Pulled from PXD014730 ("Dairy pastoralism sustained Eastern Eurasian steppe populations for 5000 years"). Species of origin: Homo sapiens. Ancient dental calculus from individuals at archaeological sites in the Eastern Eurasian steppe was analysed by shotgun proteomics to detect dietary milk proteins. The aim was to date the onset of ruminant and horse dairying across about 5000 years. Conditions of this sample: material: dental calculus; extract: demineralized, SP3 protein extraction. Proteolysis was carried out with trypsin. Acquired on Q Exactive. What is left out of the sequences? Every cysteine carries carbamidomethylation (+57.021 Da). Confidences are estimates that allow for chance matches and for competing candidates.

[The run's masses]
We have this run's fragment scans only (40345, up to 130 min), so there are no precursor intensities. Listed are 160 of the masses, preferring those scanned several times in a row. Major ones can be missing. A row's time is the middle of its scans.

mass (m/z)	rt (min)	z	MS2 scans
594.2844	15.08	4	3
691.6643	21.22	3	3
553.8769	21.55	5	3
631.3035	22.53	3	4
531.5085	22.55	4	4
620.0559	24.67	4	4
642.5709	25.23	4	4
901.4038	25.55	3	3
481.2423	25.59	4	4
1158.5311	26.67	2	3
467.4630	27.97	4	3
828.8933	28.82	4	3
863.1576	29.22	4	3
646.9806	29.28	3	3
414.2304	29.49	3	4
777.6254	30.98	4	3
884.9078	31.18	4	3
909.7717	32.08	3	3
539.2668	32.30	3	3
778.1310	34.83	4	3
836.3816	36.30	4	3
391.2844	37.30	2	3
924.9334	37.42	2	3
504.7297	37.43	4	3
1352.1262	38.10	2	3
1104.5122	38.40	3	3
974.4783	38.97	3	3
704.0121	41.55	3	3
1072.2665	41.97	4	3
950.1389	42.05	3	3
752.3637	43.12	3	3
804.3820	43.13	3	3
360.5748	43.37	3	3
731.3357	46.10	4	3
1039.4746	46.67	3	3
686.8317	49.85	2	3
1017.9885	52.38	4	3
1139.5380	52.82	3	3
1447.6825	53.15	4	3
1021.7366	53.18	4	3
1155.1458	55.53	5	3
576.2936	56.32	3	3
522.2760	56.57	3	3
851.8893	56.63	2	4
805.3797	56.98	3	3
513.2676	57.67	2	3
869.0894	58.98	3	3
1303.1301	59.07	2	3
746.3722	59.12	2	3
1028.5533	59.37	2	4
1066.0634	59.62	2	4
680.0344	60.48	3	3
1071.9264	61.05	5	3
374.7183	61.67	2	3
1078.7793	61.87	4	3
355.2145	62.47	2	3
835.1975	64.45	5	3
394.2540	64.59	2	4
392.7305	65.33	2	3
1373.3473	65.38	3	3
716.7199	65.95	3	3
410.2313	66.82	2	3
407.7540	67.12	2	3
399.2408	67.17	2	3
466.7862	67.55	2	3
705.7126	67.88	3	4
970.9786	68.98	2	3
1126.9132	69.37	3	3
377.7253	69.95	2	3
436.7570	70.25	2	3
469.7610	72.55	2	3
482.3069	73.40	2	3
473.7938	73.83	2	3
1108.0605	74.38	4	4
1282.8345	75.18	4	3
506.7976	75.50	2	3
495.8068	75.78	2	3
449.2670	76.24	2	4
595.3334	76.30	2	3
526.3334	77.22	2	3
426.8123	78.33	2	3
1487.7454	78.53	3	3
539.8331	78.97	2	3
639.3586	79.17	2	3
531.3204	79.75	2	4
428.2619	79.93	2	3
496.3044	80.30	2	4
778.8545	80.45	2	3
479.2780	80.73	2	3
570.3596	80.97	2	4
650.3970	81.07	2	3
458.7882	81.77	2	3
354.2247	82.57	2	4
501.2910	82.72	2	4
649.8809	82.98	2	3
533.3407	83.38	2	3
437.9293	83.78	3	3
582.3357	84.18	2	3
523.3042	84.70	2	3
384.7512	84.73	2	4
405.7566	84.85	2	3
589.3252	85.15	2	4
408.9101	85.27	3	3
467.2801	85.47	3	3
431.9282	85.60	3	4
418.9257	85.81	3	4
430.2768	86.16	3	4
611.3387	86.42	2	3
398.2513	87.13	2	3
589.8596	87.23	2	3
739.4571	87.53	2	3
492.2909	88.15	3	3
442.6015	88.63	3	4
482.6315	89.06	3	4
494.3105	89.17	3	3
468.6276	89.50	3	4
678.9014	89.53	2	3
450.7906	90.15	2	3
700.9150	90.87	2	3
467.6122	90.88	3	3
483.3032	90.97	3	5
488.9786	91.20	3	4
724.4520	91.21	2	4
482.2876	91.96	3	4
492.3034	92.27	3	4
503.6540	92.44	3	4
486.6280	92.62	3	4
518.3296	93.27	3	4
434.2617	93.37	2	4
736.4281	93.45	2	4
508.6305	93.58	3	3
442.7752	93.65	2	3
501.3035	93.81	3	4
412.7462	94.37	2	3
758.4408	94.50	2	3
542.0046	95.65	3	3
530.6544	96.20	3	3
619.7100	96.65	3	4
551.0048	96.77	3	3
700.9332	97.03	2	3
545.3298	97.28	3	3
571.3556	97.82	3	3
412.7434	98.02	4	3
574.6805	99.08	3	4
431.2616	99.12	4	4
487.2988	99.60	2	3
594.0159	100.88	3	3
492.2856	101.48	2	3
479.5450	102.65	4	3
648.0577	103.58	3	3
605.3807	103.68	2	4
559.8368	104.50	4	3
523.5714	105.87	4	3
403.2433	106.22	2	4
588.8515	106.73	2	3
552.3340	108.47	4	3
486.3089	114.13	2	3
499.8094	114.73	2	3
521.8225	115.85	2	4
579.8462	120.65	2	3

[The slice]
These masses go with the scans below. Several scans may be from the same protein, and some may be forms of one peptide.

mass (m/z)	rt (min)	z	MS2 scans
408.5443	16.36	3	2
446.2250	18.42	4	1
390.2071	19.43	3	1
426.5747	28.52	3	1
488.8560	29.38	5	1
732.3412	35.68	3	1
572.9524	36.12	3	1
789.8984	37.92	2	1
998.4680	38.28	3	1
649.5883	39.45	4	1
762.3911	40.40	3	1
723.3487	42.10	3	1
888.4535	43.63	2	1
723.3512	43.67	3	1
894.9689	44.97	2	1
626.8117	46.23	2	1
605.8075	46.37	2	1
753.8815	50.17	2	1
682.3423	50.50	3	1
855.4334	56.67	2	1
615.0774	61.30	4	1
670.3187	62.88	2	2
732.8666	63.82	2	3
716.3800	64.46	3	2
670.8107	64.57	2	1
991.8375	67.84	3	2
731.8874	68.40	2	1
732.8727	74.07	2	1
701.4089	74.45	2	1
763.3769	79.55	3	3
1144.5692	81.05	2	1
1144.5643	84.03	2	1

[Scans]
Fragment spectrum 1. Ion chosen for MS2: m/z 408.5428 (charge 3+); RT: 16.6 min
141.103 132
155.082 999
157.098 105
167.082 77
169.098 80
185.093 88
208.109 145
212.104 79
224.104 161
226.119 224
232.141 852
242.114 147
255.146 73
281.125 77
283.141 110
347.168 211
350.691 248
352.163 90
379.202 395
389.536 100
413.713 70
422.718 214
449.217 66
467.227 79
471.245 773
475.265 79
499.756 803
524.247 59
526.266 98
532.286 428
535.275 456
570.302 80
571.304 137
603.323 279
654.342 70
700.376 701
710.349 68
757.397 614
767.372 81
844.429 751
Putative peptide: GPAGPSGPAGKDGR (99%)
Source protein: Collagen alpha-2(I) chain (COL1A2, P08123)
Annotation:
m/z 155.082: b2
m/z 232.141: y2
m/z 499.756: y11²⁺
m/z 471.245: y10²⁺
m/z 844.429: y9
m/z 700.376: y7
m/z 757.397: y8
m/z 535.275: y12²⁺
m/z 532.286: y5
m/z 379.202: y8²⁺
m/z 603.323: y6
m/z 350.691: y7²⁺
m/z 226.119: b3
m/z 422.718: y9²⁺
m/z 347.168: y3
m/z 224.104: internal GPS-H2O
m/z 242.114: internal GPS
m/z 208.109: b3-H2O
m/z 141.103: internal PA-CO
m/z 283.141: b4
m/z 157.098: internal PS-CO
m/z 389.536: y13³⁺
m/z 526.266: y12-H2O²⁺
m/z 185.093: internal PS
m/z 169.098: internal PA
m/z 475.265: y4
m/z 467.227: b6
m/z 167.082: internal PS-H2O
m/z 255.146: a4
m/z 413.713: y9-H2O²⁺
m/z 449.217: b6-H2O
m/z 524.247: b7

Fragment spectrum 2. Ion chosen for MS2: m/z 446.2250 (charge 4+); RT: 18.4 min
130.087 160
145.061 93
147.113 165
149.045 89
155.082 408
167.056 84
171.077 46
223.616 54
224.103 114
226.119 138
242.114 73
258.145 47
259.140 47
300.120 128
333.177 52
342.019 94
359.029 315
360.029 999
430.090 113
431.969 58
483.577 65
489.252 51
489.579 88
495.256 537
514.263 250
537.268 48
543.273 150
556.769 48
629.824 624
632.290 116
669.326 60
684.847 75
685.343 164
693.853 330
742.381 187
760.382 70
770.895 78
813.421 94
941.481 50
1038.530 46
Putative peptide: GPSGPQGIRGDKGEP(ox)GEK (90%)
Source protein: Collagen alpha-2(I) chain (COL1A2, P08123)
Annotation:
m/z 629.824: y12²⁺
m/z 495.256: y14³⁺
m/z 155.082: b2
m/z 693.853: y13²⁺
m/z 514.263: y15³⁺
m/z 742.381: y14²⁺
m/z 147.113: y1
m/z 685.343: y13-NH3²⁺
m/z 130.087: y1-NH3
m/z 543.273: y16³⁺
m/z 226.119: internal PQ
m/z 300.120: internal GEP(ox)
m/z 632.290: y6
m/z 224.103: b3-H2O
m/z 145.061: internal SG
m/z 770.895: y15²⁺
m/z 684.847: y13-H2O²⁺
m/z 242.114: b3
m/z 760.382: y7
m/z 431.969: y17⁴⁺
m/z 223.616: y4²⁺
m/z 333.177: y3
m/z 258.145: y2-H2O
m/z 171.077: internal P(ox)G

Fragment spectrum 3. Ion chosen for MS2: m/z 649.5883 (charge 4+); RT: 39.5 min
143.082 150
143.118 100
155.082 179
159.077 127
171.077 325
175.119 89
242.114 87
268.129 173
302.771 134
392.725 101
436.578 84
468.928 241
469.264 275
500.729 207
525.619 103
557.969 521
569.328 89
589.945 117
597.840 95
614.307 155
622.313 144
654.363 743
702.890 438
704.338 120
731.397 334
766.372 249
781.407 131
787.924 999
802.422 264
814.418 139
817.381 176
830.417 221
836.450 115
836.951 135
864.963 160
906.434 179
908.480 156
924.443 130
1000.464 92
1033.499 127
Putative peptide: TGPP(ox)GPSGISGPP(ox)GPP(ox)GPAGKEGLRGPR (30%)
Source protein: Collagen alpha-2(I) chain (COL1A2, P08123), if the peptide is right
Annotation:
m/z 787.924: y16²⁺
m/z 654.363: y13²⁺
m/z 557.969: y17³⁺
m/z 702.890: y14²⁺
m/z 731.397: y15²⁺
m/z 171.077: internal P(ox)G
m/z 469.264: y14³⁺ iso1
m/z 468.928: y14³⁺
m/z 155.082: internal GP
m/z 268.129: internal GPP(ox)
m/z 864.963: y18²⁺
m/z 908.480: y19²⁺
m/z 143.082: internal P(ox)G-CO
m/z 836.951: y17²⁺ iso1
m/z 924.443: b11
m/z 159.077: b2
m/z 836.450: y17²⁺
m/z 525.619: y16³⁺
m/z 392.725: y7²⁺
m/z 597.840: y12²⁺
m/z 175.119: y1
m/z 569.328: y11²⁺
m/z 242.114: internal GPS
m/z 436.578: y13³⁺

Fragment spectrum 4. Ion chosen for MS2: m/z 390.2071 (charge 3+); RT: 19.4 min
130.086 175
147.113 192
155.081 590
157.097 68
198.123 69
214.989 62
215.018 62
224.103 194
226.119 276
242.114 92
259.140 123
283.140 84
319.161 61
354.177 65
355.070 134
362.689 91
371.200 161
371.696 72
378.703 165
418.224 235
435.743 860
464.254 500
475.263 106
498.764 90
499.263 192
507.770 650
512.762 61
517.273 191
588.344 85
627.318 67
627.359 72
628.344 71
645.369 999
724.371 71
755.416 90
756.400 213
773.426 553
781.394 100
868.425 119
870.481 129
Against scan 2, this peptide measures about 613.27 Da lighter. The peaks in common include scan 2's b2, b3 and y1. Shifted by that mass, divided by the ion's charge: that scan's y14²⁺ to 435.743 (y8²⁺ here), y15²⁺ to 464.254 (y9²⁺ here).
Putative peptide: GPSGPQGIRGDK (99%)
Source protein: Collagen alpha-2(I) chain (COL1A2, P08123)
Annotation:
m/z 645.369: y6
m/z 435.743: y8²⁺
m/z 507.770: y10²⁺
m/z 155.081: b2
m/z 773.426: y7
m/z 464.254: y9²⁺
m/z 226.119: internal PQ
m/z 756.400: y7-NH3
m/z 224.103: b3-H2O
m/z 147.113: y1
m/z 130.086: y1-NH3
m/z 378.703: y7-NH3²⁺
m/z 371.200: y11³⁺
m/z 870.481: y8
m/z 475.263: y4
m/z 242.114: b3
m/z 498.764: y10-H2O²⁺
m/z 755.416: y7-H2O
m/z 588.344: y5
m/z 283.140: internal GPQ
m/z 627.359: y6-H2O
m/z 628.344: y6-NH3
m/z 198.123: internal PQ-CO
m/z 319.161: y3

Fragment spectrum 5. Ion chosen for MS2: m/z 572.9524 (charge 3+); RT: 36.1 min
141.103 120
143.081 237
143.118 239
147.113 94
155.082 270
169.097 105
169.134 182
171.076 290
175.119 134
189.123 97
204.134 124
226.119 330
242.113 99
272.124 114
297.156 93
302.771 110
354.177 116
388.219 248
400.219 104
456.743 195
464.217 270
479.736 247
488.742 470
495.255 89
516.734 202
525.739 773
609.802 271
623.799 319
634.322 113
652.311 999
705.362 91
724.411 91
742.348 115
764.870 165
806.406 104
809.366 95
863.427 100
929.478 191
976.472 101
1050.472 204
Putative peptide: HGNRGETGPSGPVGPAGAV (90%)
Source protein: Collagen alpha-2(I) chain (COL1A2, P08123)
Annotation:
m/z 652.311: b14²⁺
m/z 525.739: b11²⁺
m/z 226.119: internal GPA
m/z 623.799: b13²⁺
m/z 1050.472: b11
m/z 516.734: b11-H2O²⁺
m/z 764.870: b17²⁺
m/z 242.113: internal GPS
m/z 189.123: y2
m/z 809.366: b8
m/z 297.156: internal PAGA
m/z 495.255: internal PSGPVG

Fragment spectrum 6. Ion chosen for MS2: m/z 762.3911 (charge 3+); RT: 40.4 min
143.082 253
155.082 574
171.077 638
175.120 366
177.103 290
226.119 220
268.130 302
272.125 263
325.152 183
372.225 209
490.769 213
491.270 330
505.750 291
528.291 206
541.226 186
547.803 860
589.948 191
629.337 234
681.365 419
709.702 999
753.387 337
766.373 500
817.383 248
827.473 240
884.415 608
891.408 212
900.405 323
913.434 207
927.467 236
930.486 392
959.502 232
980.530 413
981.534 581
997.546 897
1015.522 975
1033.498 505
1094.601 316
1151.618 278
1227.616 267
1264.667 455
Putative peptide: TGPP(ox)GPSGISGPP(ox)GPP(ox)GPAGKEGLR (35%)
Source protein: Collagen alpha-2(I) chain (COL1A2, P08123), if the peptide is right
Annotation:
m/z 709.702: y23³⁺
m/z 1015.522: y22²⁺
m/z 997.546: y10
m/z 547.803: y11²⁺
m/z 1264.667: y13
m/z 681.365: y14²⁺
m/z 930.486: y20²⁺
m/z 175.120: y1
m/z 753.387: y16²⁺
m/z 1094.601: y11
m/z 268.130: internal GPP(ox)
m/z 1151.618: y12
m/z 827.473: y8
m/z 226.119: internal GPA
m/z 325.152: internal GPP(ox)G

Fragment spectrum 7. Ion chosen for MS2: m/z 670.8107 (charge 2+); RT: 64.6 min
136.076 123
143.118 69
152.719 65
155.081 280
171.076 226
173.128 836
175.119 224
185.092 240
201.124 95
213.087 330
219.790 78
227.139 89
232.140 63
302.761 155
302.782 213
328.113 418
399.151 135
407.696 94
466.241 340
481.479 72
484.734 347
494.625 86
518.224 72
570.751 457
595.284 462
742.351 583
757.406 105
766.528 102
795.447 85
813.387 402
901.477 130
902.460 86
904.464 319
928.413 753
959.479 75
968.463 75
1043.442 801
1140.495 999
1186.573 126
Putative peptide: SIPDN(deam)AFQ(deam)SFGR (99%)
Source protein: Chondroadherin (CHAD, O15335)
Annotation:
m/z 1140.495: y10
m/z 173.128: a2
m/z 1043.442: y9
m/z 928.413: y8
m/z 742.351: y6
m/z 595.284: y5
m/z 570.751: y10²⁺
m/z 328.113: internal PDN(deam)
m/z 813.387: y7
m/z 466.241: y4
m/z 213.087: internal PD
m/z 185.092: internal PD-CO
m/z 175.119: y1
m/z 399.151: internal PDN(deam)A
m/z 201.124: b2
m/z 232.140: y2

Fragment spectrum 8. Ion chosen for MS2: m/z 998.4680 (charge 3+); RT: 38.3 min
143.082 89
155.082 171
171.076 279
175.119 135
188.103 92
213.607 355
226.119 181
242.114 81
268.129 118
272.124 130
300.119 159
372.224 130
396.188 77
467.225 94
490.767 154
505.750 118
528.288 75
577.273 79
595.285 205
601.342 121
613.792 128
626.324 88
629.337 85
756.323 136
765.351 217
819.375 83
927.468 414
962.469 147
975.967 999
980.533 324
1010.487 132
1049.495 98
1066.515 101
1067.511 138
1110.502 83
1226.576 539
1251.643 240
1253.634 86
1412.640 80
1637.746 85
Putative peptide: GPAGPPGEKGEPGDDGPSGAEGPPGPQGLAGQR (60%)
Source protein: Collagen alpha-1(II) chain (COL2A1, P02458), if the peptide is right
Annotation:
m/z 980.533: y10
m/z 226.119: b3
m/z 155.082: b2
m/z 490.767: y10²⁺
m/z 175.119: y1
m/z 601.342: y6

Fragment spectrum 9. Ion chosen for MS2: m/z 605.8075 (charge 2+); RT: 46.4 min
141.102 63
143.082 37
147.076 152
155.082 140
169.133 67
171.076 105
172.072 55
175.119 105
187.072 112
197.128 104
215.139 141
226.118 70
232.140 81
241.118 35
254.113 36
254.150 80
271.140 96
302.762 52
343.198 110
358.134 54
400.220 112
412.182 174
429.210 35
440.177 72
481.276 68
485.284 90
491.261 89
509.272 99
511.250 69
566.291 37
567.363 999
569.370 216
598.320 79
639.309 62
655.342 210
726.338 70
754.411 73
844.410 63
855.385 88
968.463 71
Putative peptide: GENGVVGPTGPVGA (99%)
Source protein: Collagen alpha-2(I) chain (COL1A2, P08123)
Annotation:
m/z 655.342: y8
m/z 147.076: y2
m/z 400.220: y5
m/z 187.072: b2
m/z 343.198: y4
m/z 509.272: internal PTGPVG
m/z 271.140: internal NGV
m/z 254.150: internal VGP
m/z 598.320: y7
m/z 754.411: y9
m/z 440.177: b5-NH3
m/z 358.134: b4

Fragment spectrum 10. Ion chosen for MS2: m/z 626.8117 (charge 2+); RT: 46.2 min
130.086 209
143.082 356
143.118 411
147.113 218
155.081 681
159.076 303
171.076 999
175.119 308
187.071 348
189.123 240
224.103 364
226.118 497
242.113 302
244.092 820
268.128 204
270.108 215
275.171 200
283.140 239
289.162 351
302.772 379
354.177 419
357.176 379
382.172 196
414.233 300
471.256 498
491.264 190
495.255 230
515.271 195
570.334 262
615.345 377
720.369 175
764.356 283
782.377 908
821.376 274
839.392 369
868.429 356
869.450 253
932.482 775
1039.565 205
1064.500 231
Putative peptide: GETGPSGPVGPAGAV (90%)
Source protein: Collagen alpha-2(I) chain (COL1A2, P08123)
Annotation:
m/z 782.377: b9
m/z 471.256: y6
m/z 226.118: internal GPA
m/z 839.392: b10
m/z 224.103: internal GPS-H2O
m/z 187.071: b2
m/z 159.076: a2
m/z 242.113: internal GPS
m/z 414.233: y5
m/z 764.356: b9-H2O
m/z 821.376: b10-H2O
m/z 189.123: y2
m/z 283.140: internal GPAG
m/z 1064.500: b13
m/z 495.255: internal PSGPVG
m/z 270.108: b3-H2O

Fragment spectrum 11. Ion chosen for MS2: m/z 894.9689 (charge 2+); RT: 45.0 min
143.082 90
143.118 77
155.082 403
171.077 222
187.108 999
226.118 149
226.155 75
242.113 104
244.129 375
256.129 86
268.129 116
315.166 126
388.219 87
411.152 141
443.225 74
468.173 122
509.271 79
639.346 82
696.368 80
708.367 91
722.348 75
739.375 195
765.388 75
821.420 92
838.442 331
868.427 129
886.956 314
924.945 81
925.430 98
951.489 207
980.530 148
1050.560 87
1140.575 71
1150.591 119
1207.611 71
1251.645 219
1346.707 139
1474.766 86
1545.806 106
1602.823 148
Putative peptide: GPKGENGVVGPTGPVGAAGPA (90%)
Source protein: Collagen alpha-2(I) chain (COL1A2, P08123)
Annotation:
m/z 187.108: y2
m/z 155.082: b2
m/z 244.129: y3
m/z 838.442: b9
m/z 951.489: y12
m/z 739.375: b8
m/z 226.118: y3-H2O
m/z 1602.823: b19
m/z 1346.707: b15
m/z 315.166: y4
m/z 1150.591: b13
m/z 1545.806: b18
m/z 821.420: b9-NH3
m/z 143.082: internal AA
m/z 1050.560: y13
m/z 1474.766: b17
m/z 256.129: internal GPT
m/z 639.346: y8
m/z 696.368: y9
m/z 509.271: internal PTGPVG
m/z 226.155: internal PK
m/z 722.348: b8-NH3
m/z 443.225: y6

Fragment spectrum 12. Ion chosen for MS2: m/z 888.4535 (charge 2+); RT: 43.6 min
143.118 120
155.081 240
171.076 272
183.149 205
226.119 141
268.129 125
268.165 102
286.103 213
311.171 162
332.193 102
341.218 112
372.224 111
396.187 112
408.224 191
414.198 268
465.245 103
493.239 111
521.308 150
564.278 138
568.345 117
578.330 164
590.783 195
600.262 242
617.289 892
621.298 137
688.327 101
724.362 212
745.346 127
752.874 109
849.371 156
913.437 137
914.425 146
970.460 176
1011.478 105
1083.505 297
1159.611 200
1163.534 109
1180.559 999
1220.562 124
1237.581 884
Putative peptide: GLTGPIGPPGPAGANGEKGE (90%)
Source protein: Collagen alpha-1(II) chain (COL2A1, P02458)
Annotation:
m/z 1180.559: y13
m/z 1237.581: y14
m/z 1083.505: y12
m/z 155.081: internal GP
m/z 724.362: y16²⁺
m/z 590.783: y13²⁺
m/z 408.224: b5-H2O
m/z 578.330: b7-H2O
m/z 311.171: b4-H2O
m/z 521.308: b6-H2O
m/z 226.119: internal GPA
m/z 1220.562: y14-NH3
m/z 143.118: a2
m/z 752.874: y17²⁺
m/z 1163.534: y13-NH3
m/z 268.165: internal GPI

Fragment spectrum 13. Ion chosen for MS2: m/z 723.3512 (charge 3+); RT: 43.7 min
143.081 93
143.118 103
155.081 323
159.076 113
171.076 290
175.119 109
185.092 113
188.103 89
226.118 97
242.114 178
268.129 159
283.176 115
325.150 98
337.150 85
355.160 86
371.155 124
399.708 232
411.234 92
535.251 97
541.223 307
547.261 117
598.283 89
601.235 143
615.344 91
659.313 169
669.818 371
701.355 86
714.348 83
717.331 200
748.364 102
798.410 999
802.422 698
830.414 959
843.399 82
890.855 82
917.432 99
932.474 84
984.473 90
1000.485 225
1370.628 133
Putative peptide: no confident match

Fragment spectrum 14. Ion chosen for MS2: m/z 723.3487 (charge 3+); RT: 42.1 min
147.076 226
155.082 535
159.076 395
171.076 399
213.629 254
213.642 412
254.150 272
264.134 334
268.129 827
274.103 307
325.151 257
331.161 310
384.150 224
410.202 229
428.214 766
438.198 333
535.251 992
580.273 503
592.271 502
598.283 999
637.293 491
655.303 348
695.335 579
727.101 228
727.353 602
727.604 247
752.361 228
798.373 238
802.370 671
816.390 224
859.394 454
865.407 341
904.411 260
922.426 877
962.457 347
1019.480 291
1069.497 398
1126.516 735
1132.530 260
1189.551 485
Putative peptide: unassigned

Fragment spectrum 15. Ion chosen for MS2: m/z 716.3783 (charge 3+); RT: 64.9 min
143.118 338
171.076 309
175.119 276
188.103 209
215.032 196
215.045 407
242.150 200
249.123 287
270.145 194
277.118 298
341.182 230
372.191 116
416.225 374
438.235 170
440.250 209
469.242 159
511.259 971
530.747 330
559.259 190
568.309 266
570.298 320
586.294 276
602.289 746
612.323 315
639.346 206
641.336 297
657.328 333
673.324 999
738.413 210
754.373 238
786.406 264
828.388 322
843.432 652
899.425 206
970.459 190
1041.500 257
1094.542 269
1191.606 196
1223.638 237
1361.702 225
Putative peptide: GLP(ox)GVAGAVGEP(ox)GP(ox)LGIAGP(ox)P(ox)GAR (35%)
Source protein: Collagen alpha-2(I) chain (COL1A2, P08123), if the peptide is right
Annotation:
m/z 416.225: y4
m/z 143.118: a2
m/z 657.328: y7
m/z 612.323: y13²⁺
m/z 586.294: y6
m/z 175.119: y1
m/z 1094.542: b13
m/z 568.309: b7
m/z 1223.638: y13
m/z 341.182: b4
m/z 738.413: b9
m/z 440.250: b5
m/z 639.346: b8
m/z 242.150: internal GIA
m/z 270.145: internal P(ox)GV
m/z 469.242: internal P(ox)GVAGA

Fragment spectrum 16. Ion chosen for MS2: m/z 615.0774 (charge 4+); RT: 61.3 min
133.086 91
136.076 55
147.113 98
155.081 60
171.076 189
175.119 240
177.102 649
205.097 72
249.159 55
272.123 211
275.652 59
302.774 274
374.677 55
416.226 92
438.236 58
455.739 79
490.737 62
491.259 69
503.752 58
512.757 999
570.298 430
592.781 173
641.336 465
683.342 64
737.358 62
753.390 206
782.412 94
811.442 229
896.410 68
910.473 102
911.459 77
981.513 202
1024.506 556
Putative peptide: GERGLP(ox)GVAGAVGEP(ox)GPLGIAGPP(ox)GAR (35%)
Source protein: Collagen alpha-2(I) chain (COL1A2, P08123), if the peptide is right
Annotation:
m/z 641.336: y7
m/z 570.298: y6
m/z 175.119: y1
m/z 811.442: y9
m/z 981.513: b11
m/z 910.473: b10
m/z 782.412: b8
m/z 416.226: y4
m/z 455.739: b10²⁺
m/z 491.259: b11²⁺
m/z 683.342: b7
m/z 438.236: internal P(ox)GPLG

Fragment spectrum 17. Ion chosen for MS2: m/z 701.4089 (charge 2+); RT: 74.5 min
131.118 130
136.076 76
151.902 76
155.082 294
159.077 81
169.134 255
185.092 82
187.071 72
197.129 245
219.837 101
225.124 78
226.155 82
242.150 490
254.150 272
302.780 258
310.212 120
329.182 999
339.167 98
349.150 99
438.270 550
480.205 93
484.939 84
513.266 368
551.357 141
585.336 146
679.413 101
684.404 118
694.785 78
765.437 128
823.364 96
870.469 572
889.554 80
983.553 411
Putative peptide: LQPVLQPLPSPGVG (90%)
Source protein: Collagen alpha-3(VI) chain (COL6A3, P12111)
Annotation:
m/z 329.182: y4
m/z 438.270: b4
m/z 242.150: b2
m/z 513.266: y6
m/z 155.082: internal PG
m/z 254.150: internal PGV
m/z 169.134: internal PV-CO
m/z 197.129: internal PV
m/z 551.357: b5
m/z 310.212: internal PVL
m/z 679.413: b6
m/z 339.167: internal PSPG
m/z 185.092: internal PS
m/z 889.554: b8
m/z 225.124: b2-NH3

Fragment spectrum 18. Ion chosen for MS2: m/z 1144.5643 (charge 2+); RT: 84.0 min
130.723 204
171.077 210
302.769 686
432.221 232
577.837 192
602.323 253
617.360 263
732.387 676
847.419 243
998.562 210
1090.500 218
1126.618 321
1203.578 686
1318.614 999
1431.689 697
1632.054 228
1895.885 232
Putative peptide: EISPDTTLLDLQN(deam)N(deam)DISELR (65%); else EISPDTTLLDLQ(deam)NN(deam)DISELR (25%)
Localization is not certain.
Source protein: Biglycan (BGN, P21810)
Annotation for the leading candidate:
m/z 1318.614: y11
m/z 1431.689: y12
m/z 1203.578: y10
m/z 732.387: y6
m/z 617.360: y5
m/z 847.419: y7
m/z 1090.500: y9

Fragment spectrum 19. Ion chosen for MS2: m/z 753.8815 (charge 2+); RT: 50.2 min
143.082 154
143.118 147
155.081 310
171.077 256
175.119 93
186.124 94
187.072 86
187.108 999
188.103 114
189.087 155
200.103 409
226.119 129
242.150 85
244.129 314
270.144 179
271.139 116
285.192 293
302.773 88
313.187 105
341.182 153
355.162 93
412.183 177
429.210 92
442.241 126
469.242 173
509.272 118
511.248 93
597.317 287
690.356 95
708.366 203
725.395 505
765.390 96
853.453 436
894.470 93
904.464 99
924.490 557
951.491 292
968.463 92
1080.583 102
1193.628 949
Compared with scan 11, the neutral mass is about 282.17 Da lighter. The peaks in common include that scan's y2, y3 and y12.
Putative peptide: GENGVVGPTGPVGAAGPA (80%)
Source protein: Collagen alpha-2(I) chain (COL1A2, P08123), if the peptide is right
Annotation:
m/z 187.108: y2
m/z 244.129: y3
m/z 951.491: y12
m/z 226.119: y3-H2O
m/z 894.470: y11
m/z 187.072: b2

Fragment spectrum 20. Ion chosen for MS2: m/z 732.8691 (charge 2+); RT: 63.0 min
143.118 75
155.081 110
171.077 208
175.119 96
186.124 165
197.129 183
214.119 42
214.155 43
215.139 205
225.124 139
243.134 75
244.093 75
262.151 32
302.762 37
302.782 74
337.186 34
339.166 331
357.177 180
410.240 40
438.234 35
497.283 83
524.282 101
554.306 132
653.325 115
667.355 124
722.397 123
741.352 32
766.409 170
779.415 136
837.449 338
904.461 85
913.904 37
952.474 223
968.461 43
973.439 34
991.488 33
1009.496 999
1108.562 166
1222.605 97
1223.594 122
Putative peptide: Q(deam)INVGN(deam)ALEYVSR (99%)
Source protein: Collagen alpha-3(VI) chain (COL6A3, P12111)
Annotation:
m/z 1009.496: y9
m/z 837.449: y7
m/z 339.166: b3-H2O
m/z 952.474: y8
m/z 215.139: a2
m/z 357.177: b3
m/z 766.409: y6
m/z 1108.562: y10
m/z 186.124: internal NV-CO
m/z 225.124: b2-H2O
m/z 653.325: y5
m/z 524.282: y4
m/z 1222.605: y11
m/z 175.119: y1
m/z 244.093: internal GN(deam)A
m/z 243.134: b2
m/z 214.119: internal NV
m/z 438.234: b4-H2O
m/z 991.488: y9-H2O
m/z 262.151: y2

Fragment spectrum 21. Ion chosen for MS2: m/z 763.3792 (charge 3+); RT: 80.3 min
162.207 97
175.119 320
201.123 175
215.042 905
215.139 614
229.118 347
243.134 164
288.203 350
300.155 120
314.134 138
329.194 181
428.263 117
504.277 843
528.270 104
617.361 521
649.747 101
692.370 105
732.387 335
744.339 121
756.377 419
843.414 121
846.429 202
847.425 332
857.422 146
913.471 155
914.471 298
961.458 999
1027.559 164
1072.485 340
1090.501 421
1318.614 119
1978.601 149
Putative peptide: EISPDTTLLDLQ(deam)N(deam)NDISELR (85%); else EISPDTTLLDLQ(deam)NN(deam)DISELR (15%)
Localization is not certain.
Source protein: Biglycan (BGN, P21810)
Annotation for the leading candidate:
m/z 961.458: y8
m/z 504.277: y4
m/z 215.139: a2
m/z 617.361: y5
m/z 1090.501: y9
m/z 288.203: y2
m/z 229.118: internal LD
m/z 1072.485: y9-H2O
m/z 732.387: y6
m/z 175.119: y1
m/z 846.429: y7
m/z 201.123: internal IS
m/z 243.134: b2
m/z 857.422: b8
m/z 314.134: internal PDT
m/z 744.339: b7
m/z 1318.614: y11
m/z 528.270: internal PDTTL

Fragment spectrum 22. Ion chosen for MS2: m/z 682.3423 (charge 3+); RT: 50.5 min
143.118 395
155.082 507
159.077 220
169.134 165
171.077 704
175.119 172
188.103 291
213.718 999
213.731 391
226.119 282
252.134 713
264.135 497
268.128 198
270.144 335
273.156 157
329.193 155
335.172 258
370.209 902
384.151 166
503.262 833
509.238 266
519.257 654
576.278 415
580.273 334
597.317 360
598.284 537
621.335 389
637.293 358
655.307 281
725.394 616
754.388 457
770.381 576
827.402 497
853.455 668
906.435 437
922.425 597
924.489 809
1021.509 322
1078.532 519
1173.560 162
Putative peptide: unassigned

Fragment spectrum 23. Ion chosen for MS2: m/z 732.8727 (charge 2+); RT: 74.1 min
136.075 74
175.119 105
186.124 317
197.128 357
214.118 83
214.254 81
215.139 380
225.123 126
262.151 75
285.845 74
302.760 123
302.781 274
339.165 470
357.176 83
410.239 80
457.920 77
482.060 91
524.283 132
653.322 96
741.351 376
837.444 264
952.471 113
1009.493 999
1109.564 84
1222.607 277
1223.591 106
The same precursor as scan 20, but 11 min later. Recurring here: that scan's y1, y2, y4, y5, y7, y8, y9 and y11.
Putative peptide: Q(deam)INVGN(deam)ALEYVSR (75%); else QIN(deam)VGN(deam)ALEYVSR (25%)
Localization is not certain.
Source protein: Collagen alpha-3(VI) chain (COL6A3, P12111)
Annotation for the leading candidate:
m/z 1009.493: y9
m/z 339.165: b3-H2O
m/z 215.139: a2
m/z 186.124: internal NV-CO
m/z 1222.607: y11
m/z 837.444: y7
m/z 524.283: y4
m/z 225.123: b2-H2O
m/z 952.471: y8
m/z 175.119: y1
m/z 653.322: y5
m/z 214.118: internal NV
m/z 357.176: b3
m/z 262.151: y2
m/z 136.075: immonium Y

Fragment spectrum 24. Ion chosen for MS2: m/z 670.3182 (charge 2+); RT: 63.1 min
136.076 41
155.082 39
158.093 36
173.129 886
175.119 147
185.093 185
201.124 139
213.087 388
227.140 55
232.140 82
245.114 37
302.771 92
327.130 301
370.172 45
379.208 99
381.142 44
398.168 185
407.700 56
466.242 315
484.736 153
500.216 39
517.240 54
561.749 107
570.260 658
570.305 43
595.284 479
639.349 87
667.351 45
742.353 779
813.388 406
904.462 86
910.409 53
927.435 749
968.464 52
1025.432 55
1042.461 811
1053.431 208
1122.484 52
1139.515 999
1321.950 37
Relative to scan 7, the neutral mass is about 0.98 Da lighter. Recurring here: scan 7's b2, y1, y2, y4, y5, y6 and y7. Moved by the same mass, divided by the ion's charge: that scan's y8 to 927.435, y9 to 1042.461, y10 to 1139.515, y10²⁺ to 570.260.
Putative peptide: SIPDNAFQ(deam)SFGR (99%)
Source protein: Chondroadherin (CHAD, O15335)
Annotation:
m/z 1139.515: y10
m/z 173.129: a2
m/z 1042.461: y9
m/z 742.353: y6
m/z 927.435: y8
m/z 570.260: y10²⁺
m/z 595.284: y5
m/z 813.388: y7
m/z 213.087: internal PD
m/z 466.242: y4
m/z 327.130: internal PDN
m/z 185.093: internal PD-CO
m/z 398.168: internal PDNA
m/z 175.119: y1
m/z 201.124: b2
m/z 561.749: y10-NH3²⁺
m/z 379.208: y3
m/z 232.140: y2
m/z 1025.432: y9-NH3
m/z 910.409: y8-NH3
m/z 1122.484: y10-NH3
m/z 158.093: y1-NH3

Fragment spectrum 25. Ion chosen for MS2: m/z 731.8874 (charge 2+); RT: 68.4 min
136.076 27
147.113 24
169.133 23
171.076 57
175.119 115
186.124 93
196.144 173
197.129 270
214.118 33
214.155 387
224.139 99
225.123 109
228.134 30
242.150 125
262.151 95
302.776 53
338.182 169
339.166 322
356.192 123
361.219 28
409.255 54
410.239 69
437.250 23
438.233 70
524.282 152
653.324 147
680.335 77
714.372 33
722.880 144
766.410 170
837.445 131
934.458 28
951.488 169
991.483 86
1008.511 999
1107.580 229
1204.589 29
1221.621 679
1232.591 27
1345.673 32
Against scan 20, this peptide measures about 1.96 Da lighter. Shared peaks include scan 20's y1, y2, y4, y5, y6 and y7.
Putative peptide: QINVGNALEYVSR (99%)
Source protein: Collagen alpha-3(VI) chain (COL6A3, P12111)
Annotation:
m/z 1008.511: y9
m/z 1221.621: y11
m/z 214.155: a2
m/z 339.166: b3-NH3
m/z 1107.580: y10
m/z 766.410: y6
m/z 338.182: b3-H2O
m/z 951.488: y8
m/z 524.282: y4
m/z 653.324: y5
m/z 722.880: parent-H2O²⁺
m/z 837.445: y7
m/z 242.150: b2
m/z 356.192: b3
m/z 175.119: y1
m/z 225.123: b2-NH3
m/z 224.139: b2-H2O
m/z 262.151: y2
m/z 186.124: internal NV-CO
m/z 991.483: y9-NH3
m/z 680.335: b7-NH3
m/z 438.233: b4-NH3
m/z 214.118: internal NV
m/z 228.134: internal IN
m/z 1204.589: y11-NH3
m/z 934.458: y8-NH3
m/z 361.219: y3
m/z 136.076: immonium Y
m/z 437.250: b4-H2O

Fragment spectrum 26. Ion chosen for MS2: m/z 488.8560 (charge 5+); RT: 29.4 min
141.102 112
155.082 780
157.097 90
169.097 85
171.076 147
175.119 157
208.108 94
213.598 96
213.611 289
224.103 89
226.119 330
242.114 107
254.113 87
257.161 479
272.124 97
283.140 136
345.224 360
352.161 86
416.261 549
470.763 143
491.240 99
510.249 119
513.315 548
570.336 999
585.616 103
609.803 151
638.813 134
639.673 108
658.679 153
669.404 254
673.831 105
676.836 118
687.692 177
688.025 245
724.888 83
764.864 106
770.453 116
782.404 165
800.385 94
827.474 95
Relative to scan 1, this peptide measures about 1216.64 Da heavier. Recurring here: scan 1's b2, b3 and b4.
Putative peptide: GPAGPSGPAGKDGRTGHP(ox)GTVGPAGIR (90%)
Source protein: Collagen alpha-2(I) chain (COL1A2, P08123)
Annotation:
m/z 570.336: y6
m/z 155.082: b2
m/z 416.261: y4
m/z 513.315: y5
m/z 257.161: y5²⁺
m/z 345.224: y3
m/z 226.119: b3
m/z 669.404: y7
m/z 688.025: y22³⁺ iso1
m/z 687.692: y22³⁺
m/z 782.404: y16²⁺
m/z 175.119: y1
m/z 658.679: y21³⁺
m/z 171.076: internal P(ox)G
m/z 470.763: y10²⁺
m/z 283.140: b4
m/z 770.453: y8
m/z 141.102: internal PA-CO
m/z 639.673: y20³⁺
m/z 242.114: internal GPS
m/z 673.831: b16-NH3²⁺
m/z 272.124: internal P(ox)GT
m/z 827.474: y9
m/z 208.108: b3-H2O
m/z 157.097: internal VG
m/z 224.103: internal GPS-H2O
m/z 254.113: internal P(ox)GT-H2O
m/z 169.097: internal PA
m/z 724.888: y15²⁺

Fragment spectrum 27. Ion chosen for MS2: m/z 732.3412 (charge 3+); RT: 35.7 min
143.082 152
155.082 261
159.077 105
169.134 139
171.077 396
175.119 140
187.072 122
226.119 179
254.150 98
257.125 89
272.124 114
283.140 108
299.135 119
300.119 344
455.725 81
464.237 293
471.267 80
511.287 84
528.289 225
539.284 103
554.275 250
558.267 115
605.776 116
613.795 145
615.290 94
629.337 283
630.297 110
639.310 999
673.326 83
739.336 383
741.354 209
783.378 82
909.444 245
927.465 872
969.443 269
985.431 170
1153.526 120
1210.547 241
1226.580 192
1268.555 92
Putative peptide: GAPGVKGESGSP(ox)GENGSPGPMGPR (30%)
Source protein: Collagen alpha-1(II) chain (COL2A1, P02458), if the peptide is right
Annotation:
m/z 927.465: b11
m/z 300.119: internal P(ox)GE
m/z 464.237: b11²⁺
m/z 969.443: y10
m/z 909.444: b11-H2O
m/z 1226.580: b14
m/z 226.119: b3
m/z 613.795: b14²⁺
m/z 175.119: y1
m/z 299.135: internal GSPG
m/z 283.140: b4
m/z 254.150: internal PGV
m/z 1268.555: y13
m/z 455.725: b11-NH3²⁺

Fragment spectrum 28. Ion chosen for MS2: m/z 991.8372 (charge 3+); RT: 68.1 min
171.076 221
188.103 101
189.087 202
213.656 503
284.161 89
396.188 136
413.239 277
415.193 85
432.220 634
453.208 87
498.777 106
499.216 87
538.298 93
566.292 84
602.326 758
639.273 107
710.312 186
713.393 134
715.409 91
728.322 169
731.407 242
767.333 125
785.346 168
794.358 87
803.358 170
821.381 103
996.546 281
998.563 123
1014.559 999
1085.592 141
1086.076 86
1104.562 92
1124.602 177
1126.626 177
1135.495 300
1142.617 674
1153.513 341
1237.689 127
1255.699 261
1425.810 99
Putative peptide: no peptide assigned

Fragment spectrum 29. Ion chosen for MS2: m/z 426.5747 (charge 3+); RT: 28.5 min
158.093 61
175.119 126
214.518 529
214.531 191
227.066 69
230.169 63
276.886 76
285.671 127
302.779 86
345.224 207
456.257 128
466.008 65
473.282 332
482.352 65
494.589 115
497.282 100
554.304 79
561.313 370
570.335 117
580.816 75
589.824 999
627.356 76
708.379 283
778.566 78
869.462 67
Putative peptide: VGPRGPSGPQGIR (99%)
Source protein: Collagen alpha-2(I) chain (COL1A2, P08123)
Annotation:
m/z 589.824: y12²⁺
m/z 561.313: y11²⁺
m/z 473.282: y4
m/z 708.379: b8
m/z 345.224: y3
m/z 456.257: y4-NH3
m/z 285.671: y5²⁺
m/z 175.119: y1
m/z 570.335: y5
m/z 627.356: y6
m/z 580.816: y12-H2O²⁺
m/z 158.093: y1-NH3

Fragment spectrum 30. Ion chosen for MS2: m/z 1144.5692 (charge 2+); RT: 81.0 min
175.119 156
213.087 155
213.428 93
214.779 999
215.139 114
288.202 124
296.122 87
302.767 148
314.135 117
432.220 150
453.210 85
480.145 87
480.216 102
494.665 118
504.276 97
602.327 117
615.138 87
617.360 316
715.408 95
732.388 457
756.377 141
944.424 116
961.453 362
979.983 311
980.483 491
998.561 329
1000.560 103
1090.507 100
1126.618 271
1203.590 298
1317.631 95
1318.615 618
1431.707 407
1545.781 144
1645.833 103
The same neutral mass as scan 21, in a different charge state. A modification may sit on another residue here, which would move the fragments between the two sites. The peaks in common include that scan's y1, y2, y4, y5, y6, y8, y9 and y11.
Putative peptide: EISPDTTLLDLQ(deam)NN(deam)DISELR (85%); else EISPDTTLLDLQ(deam)N(deam)NDISELR (5%)
Localization is not certain.
Source protein: Biglycan (BGN, P21810)
Annotation for the leading candidate:
m/z 1318.615: y11
m/z 980.483: y17²⁺ iso1
m/z 732.388: y6
m/z 1431.707: y12
m/z 961.453: y8
m/z 617.360: y5
m/z 979.983: y17²⁺
m/z 1203.590: y10
m/z 175.119: y1
m/z 213.087: internal PD
m/z 288.202: y2
m/z 314.135: internal PDT
m/z 944.424: y8-NH3
m/z 215.139: a2
m/z 1645.833: y14
m/z 1090.507: y9
m/z 504.276: y4
m/z 296.122: internal PDT-H2O

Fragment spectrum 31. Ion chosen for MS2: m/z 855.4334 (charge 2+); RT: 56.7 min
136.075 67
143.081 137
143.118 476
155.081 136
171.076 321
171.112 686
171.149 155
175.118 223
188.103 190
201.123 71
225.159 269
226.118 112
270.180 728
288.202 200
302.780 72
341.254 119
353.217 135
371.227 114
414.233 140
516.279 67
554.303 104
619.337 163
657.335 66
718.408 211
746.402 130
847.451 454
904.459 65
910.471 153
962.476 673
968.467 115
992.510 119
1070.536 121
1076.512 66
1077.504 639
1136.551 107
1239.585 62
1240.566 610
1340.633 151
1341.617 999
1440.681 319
Putative peptide: VAVVTYN(deam)N(deam)EVTTEIR (99%)
Source protein: Collagen alpha-3(VI) chain (COL6A3, P12111)
Annotation:
m/z 1341.617: y11
m/z 270.180: b3
m/z 171.112: b2
m/z 962.476: y8
m/z 1077.504: y9
m/z 1240.566: y10
m/z 143.118: a2
m/z 847.451: y7
m/z 1440.681: y12
m/z 175.118: y1
m/z 718.408: y6
m/z 288.202: y2
m/z 619.337: y5
m/z 371.227: internal AVVT
m/z 201.123: internal VT
m/z 136.075: immonium Y

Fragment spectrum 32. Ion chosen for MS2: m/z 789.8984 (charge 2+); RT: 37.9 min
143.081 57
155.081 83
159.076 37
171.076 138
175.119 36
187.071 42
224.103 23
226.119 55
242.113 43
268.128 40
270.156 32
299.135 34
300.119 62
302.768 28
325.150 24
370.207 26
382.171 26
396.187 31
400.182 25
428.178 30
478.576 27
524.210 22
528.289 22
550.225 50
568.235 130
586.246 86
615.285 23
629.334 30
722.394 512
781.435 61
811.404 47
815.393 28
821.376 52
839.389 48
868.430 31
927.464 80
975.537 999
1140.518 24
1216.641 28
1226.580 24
Putative peptide: GETGPSGPVGPAGAVGP(ox)R (20%); else GETGPSGP(ox)VGPAGAVGPR (10%); else GETGPSGPVGP(ox)AGAVGPR (10%)
Localization is not certain.
Source protein: Collagen alpha-2(I) chain (COL1A2, P08123), if the peptide is right
Annotation for the leading candidate:
m/z 568.235: b7-H2O
m/z 586.246: b7
m/z 821.376: b10-H2O
m/z 839.389: b10
m/z 187.071: b2
m/z 159.076: a2
m/z 175.119: y1
m/z 270.156: y2-H2O
m/z 1216.641: y14-H2O

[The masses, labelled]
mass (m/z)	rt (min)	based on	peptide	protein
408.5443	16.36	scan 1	GPAGPSGPAGKDGR	COL1A2
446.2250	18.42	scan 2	GPSGPQGIRGDKGEP(ox)GEK	COL1A2
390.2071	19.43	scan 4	GPSGPQGIRGDK	COL1A2
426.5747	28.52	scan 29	VGPRGPSGPQGIR	COL1A2
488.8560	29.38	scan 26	GPAGPSGPAGKDGRTGHP(ox)GTVGPAGIR	COL1A2
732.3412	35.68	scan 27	GAPGVKGESGSP(ox)GENGSPGPMGPR (only a guess)	COL2A1, if the peptide is right
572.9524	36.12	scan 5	HGNRGETGPSGPVGPAGAV	COL1A2
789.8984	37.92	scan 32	GETGPSGPVGPAGAVGP(ox)R (only a guess)	COL1A2, if the peptide is right
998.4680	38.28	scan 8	GPAGPPGEKGEPGDDGPSGAEGPPGPQGLAGQR (uncertain)	COL2A1, if the peptide is right
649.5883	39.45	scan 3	TGPP(ox)GPSGISGPP(ox)GPP(ox)GPAGKEGLRGPR (only a guess)	COL1A2, if the peptide is right
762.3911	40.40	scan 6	TGPP(ox)GPSGISGPP(ox)GPP(ox)GPAGKEGLR (only a guess)	COL1A2, if the peptide is right
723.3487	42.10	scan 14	no label	-
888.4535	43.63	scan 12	GLTGPIGPPGPAGANGEKGE	COL2A1
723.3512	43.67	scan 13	no label	-
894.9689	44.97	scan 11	GPKGENGVVGPTGPVGAAGPA	COL1A2
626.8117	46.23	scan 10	GETGPSGPVGPAGAV	COL1A2
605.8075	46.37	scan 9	GENGVVGPTGPVGA	COL1A2
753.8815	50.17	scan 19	GENGVVGPTGPVGAAGPA (uncertain)	COL1A2, if the peptide is right
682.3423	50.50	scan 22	no label	-
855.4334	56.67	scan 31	VAVVTYN(deam)N(deam)EVTTEIR	COL6A3
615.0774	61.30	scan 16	GERGLP(ox)GVAGAVGEP(ox)GPLGIAGPP(ox)GAR (only a guess)	COL1A2, if the peptide is right
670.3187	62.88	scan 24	SIPDNAFQ(deam)SFGR	CHAD
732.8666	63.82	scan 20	Q(deam)INVGN(deam)ALEYVSR	COL6A3
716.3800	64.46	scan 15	GLP(ox)GVAGAVGEP(ox)GP(ox)LGIAGP(ox)P(ox)GAR (only a guess)	COL1A2, if the peptide is right
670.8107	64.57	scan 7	SIPDN(deam)AFQ(deam)SFGR	CHAD
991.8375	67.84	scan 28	no label	-
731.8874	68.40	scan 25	QINVGNALEYVSR	COL6A3
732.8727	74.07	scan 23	Q(deam)INVGN(deam)ALEYVSR (site uncertain)	COL6A3
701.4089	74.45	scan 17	LQPVLQPLPSPGVG	COL6A3
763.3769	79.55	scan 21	EISPDTTLLDLQ(deam)N(deam)NDISELR (site uncertain)	BGN
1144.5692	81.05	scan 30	EISPDTTLLDLQ(deam)NN(deam)DISELR (site uncertain)	BGN
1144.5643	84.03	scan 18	EISPDTTLLDLQN(deam)N(deam)DISELR (site uncertain)	BGN

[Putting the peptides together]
- Scans 1, 2, 4, 5, 9, 10, 11, 26 and 29: 9 peptides of Collagen alpha-2(I) chain (COL1A2, P08123). These scans cover residues 745-765, 975-1014 and 1054-1080 of its 1366 residues. Scans 3, 6, 15, 16, 19 and 32 may belong here too.
- Scans 17, 20, 23, 25 and 31: 3 peptides of Collagen alpha-3(VI) chain (COL6A3, P12111). These scans cover residues 1216-1229, 1309-1321 and 2445-2459 of its 3177 residues.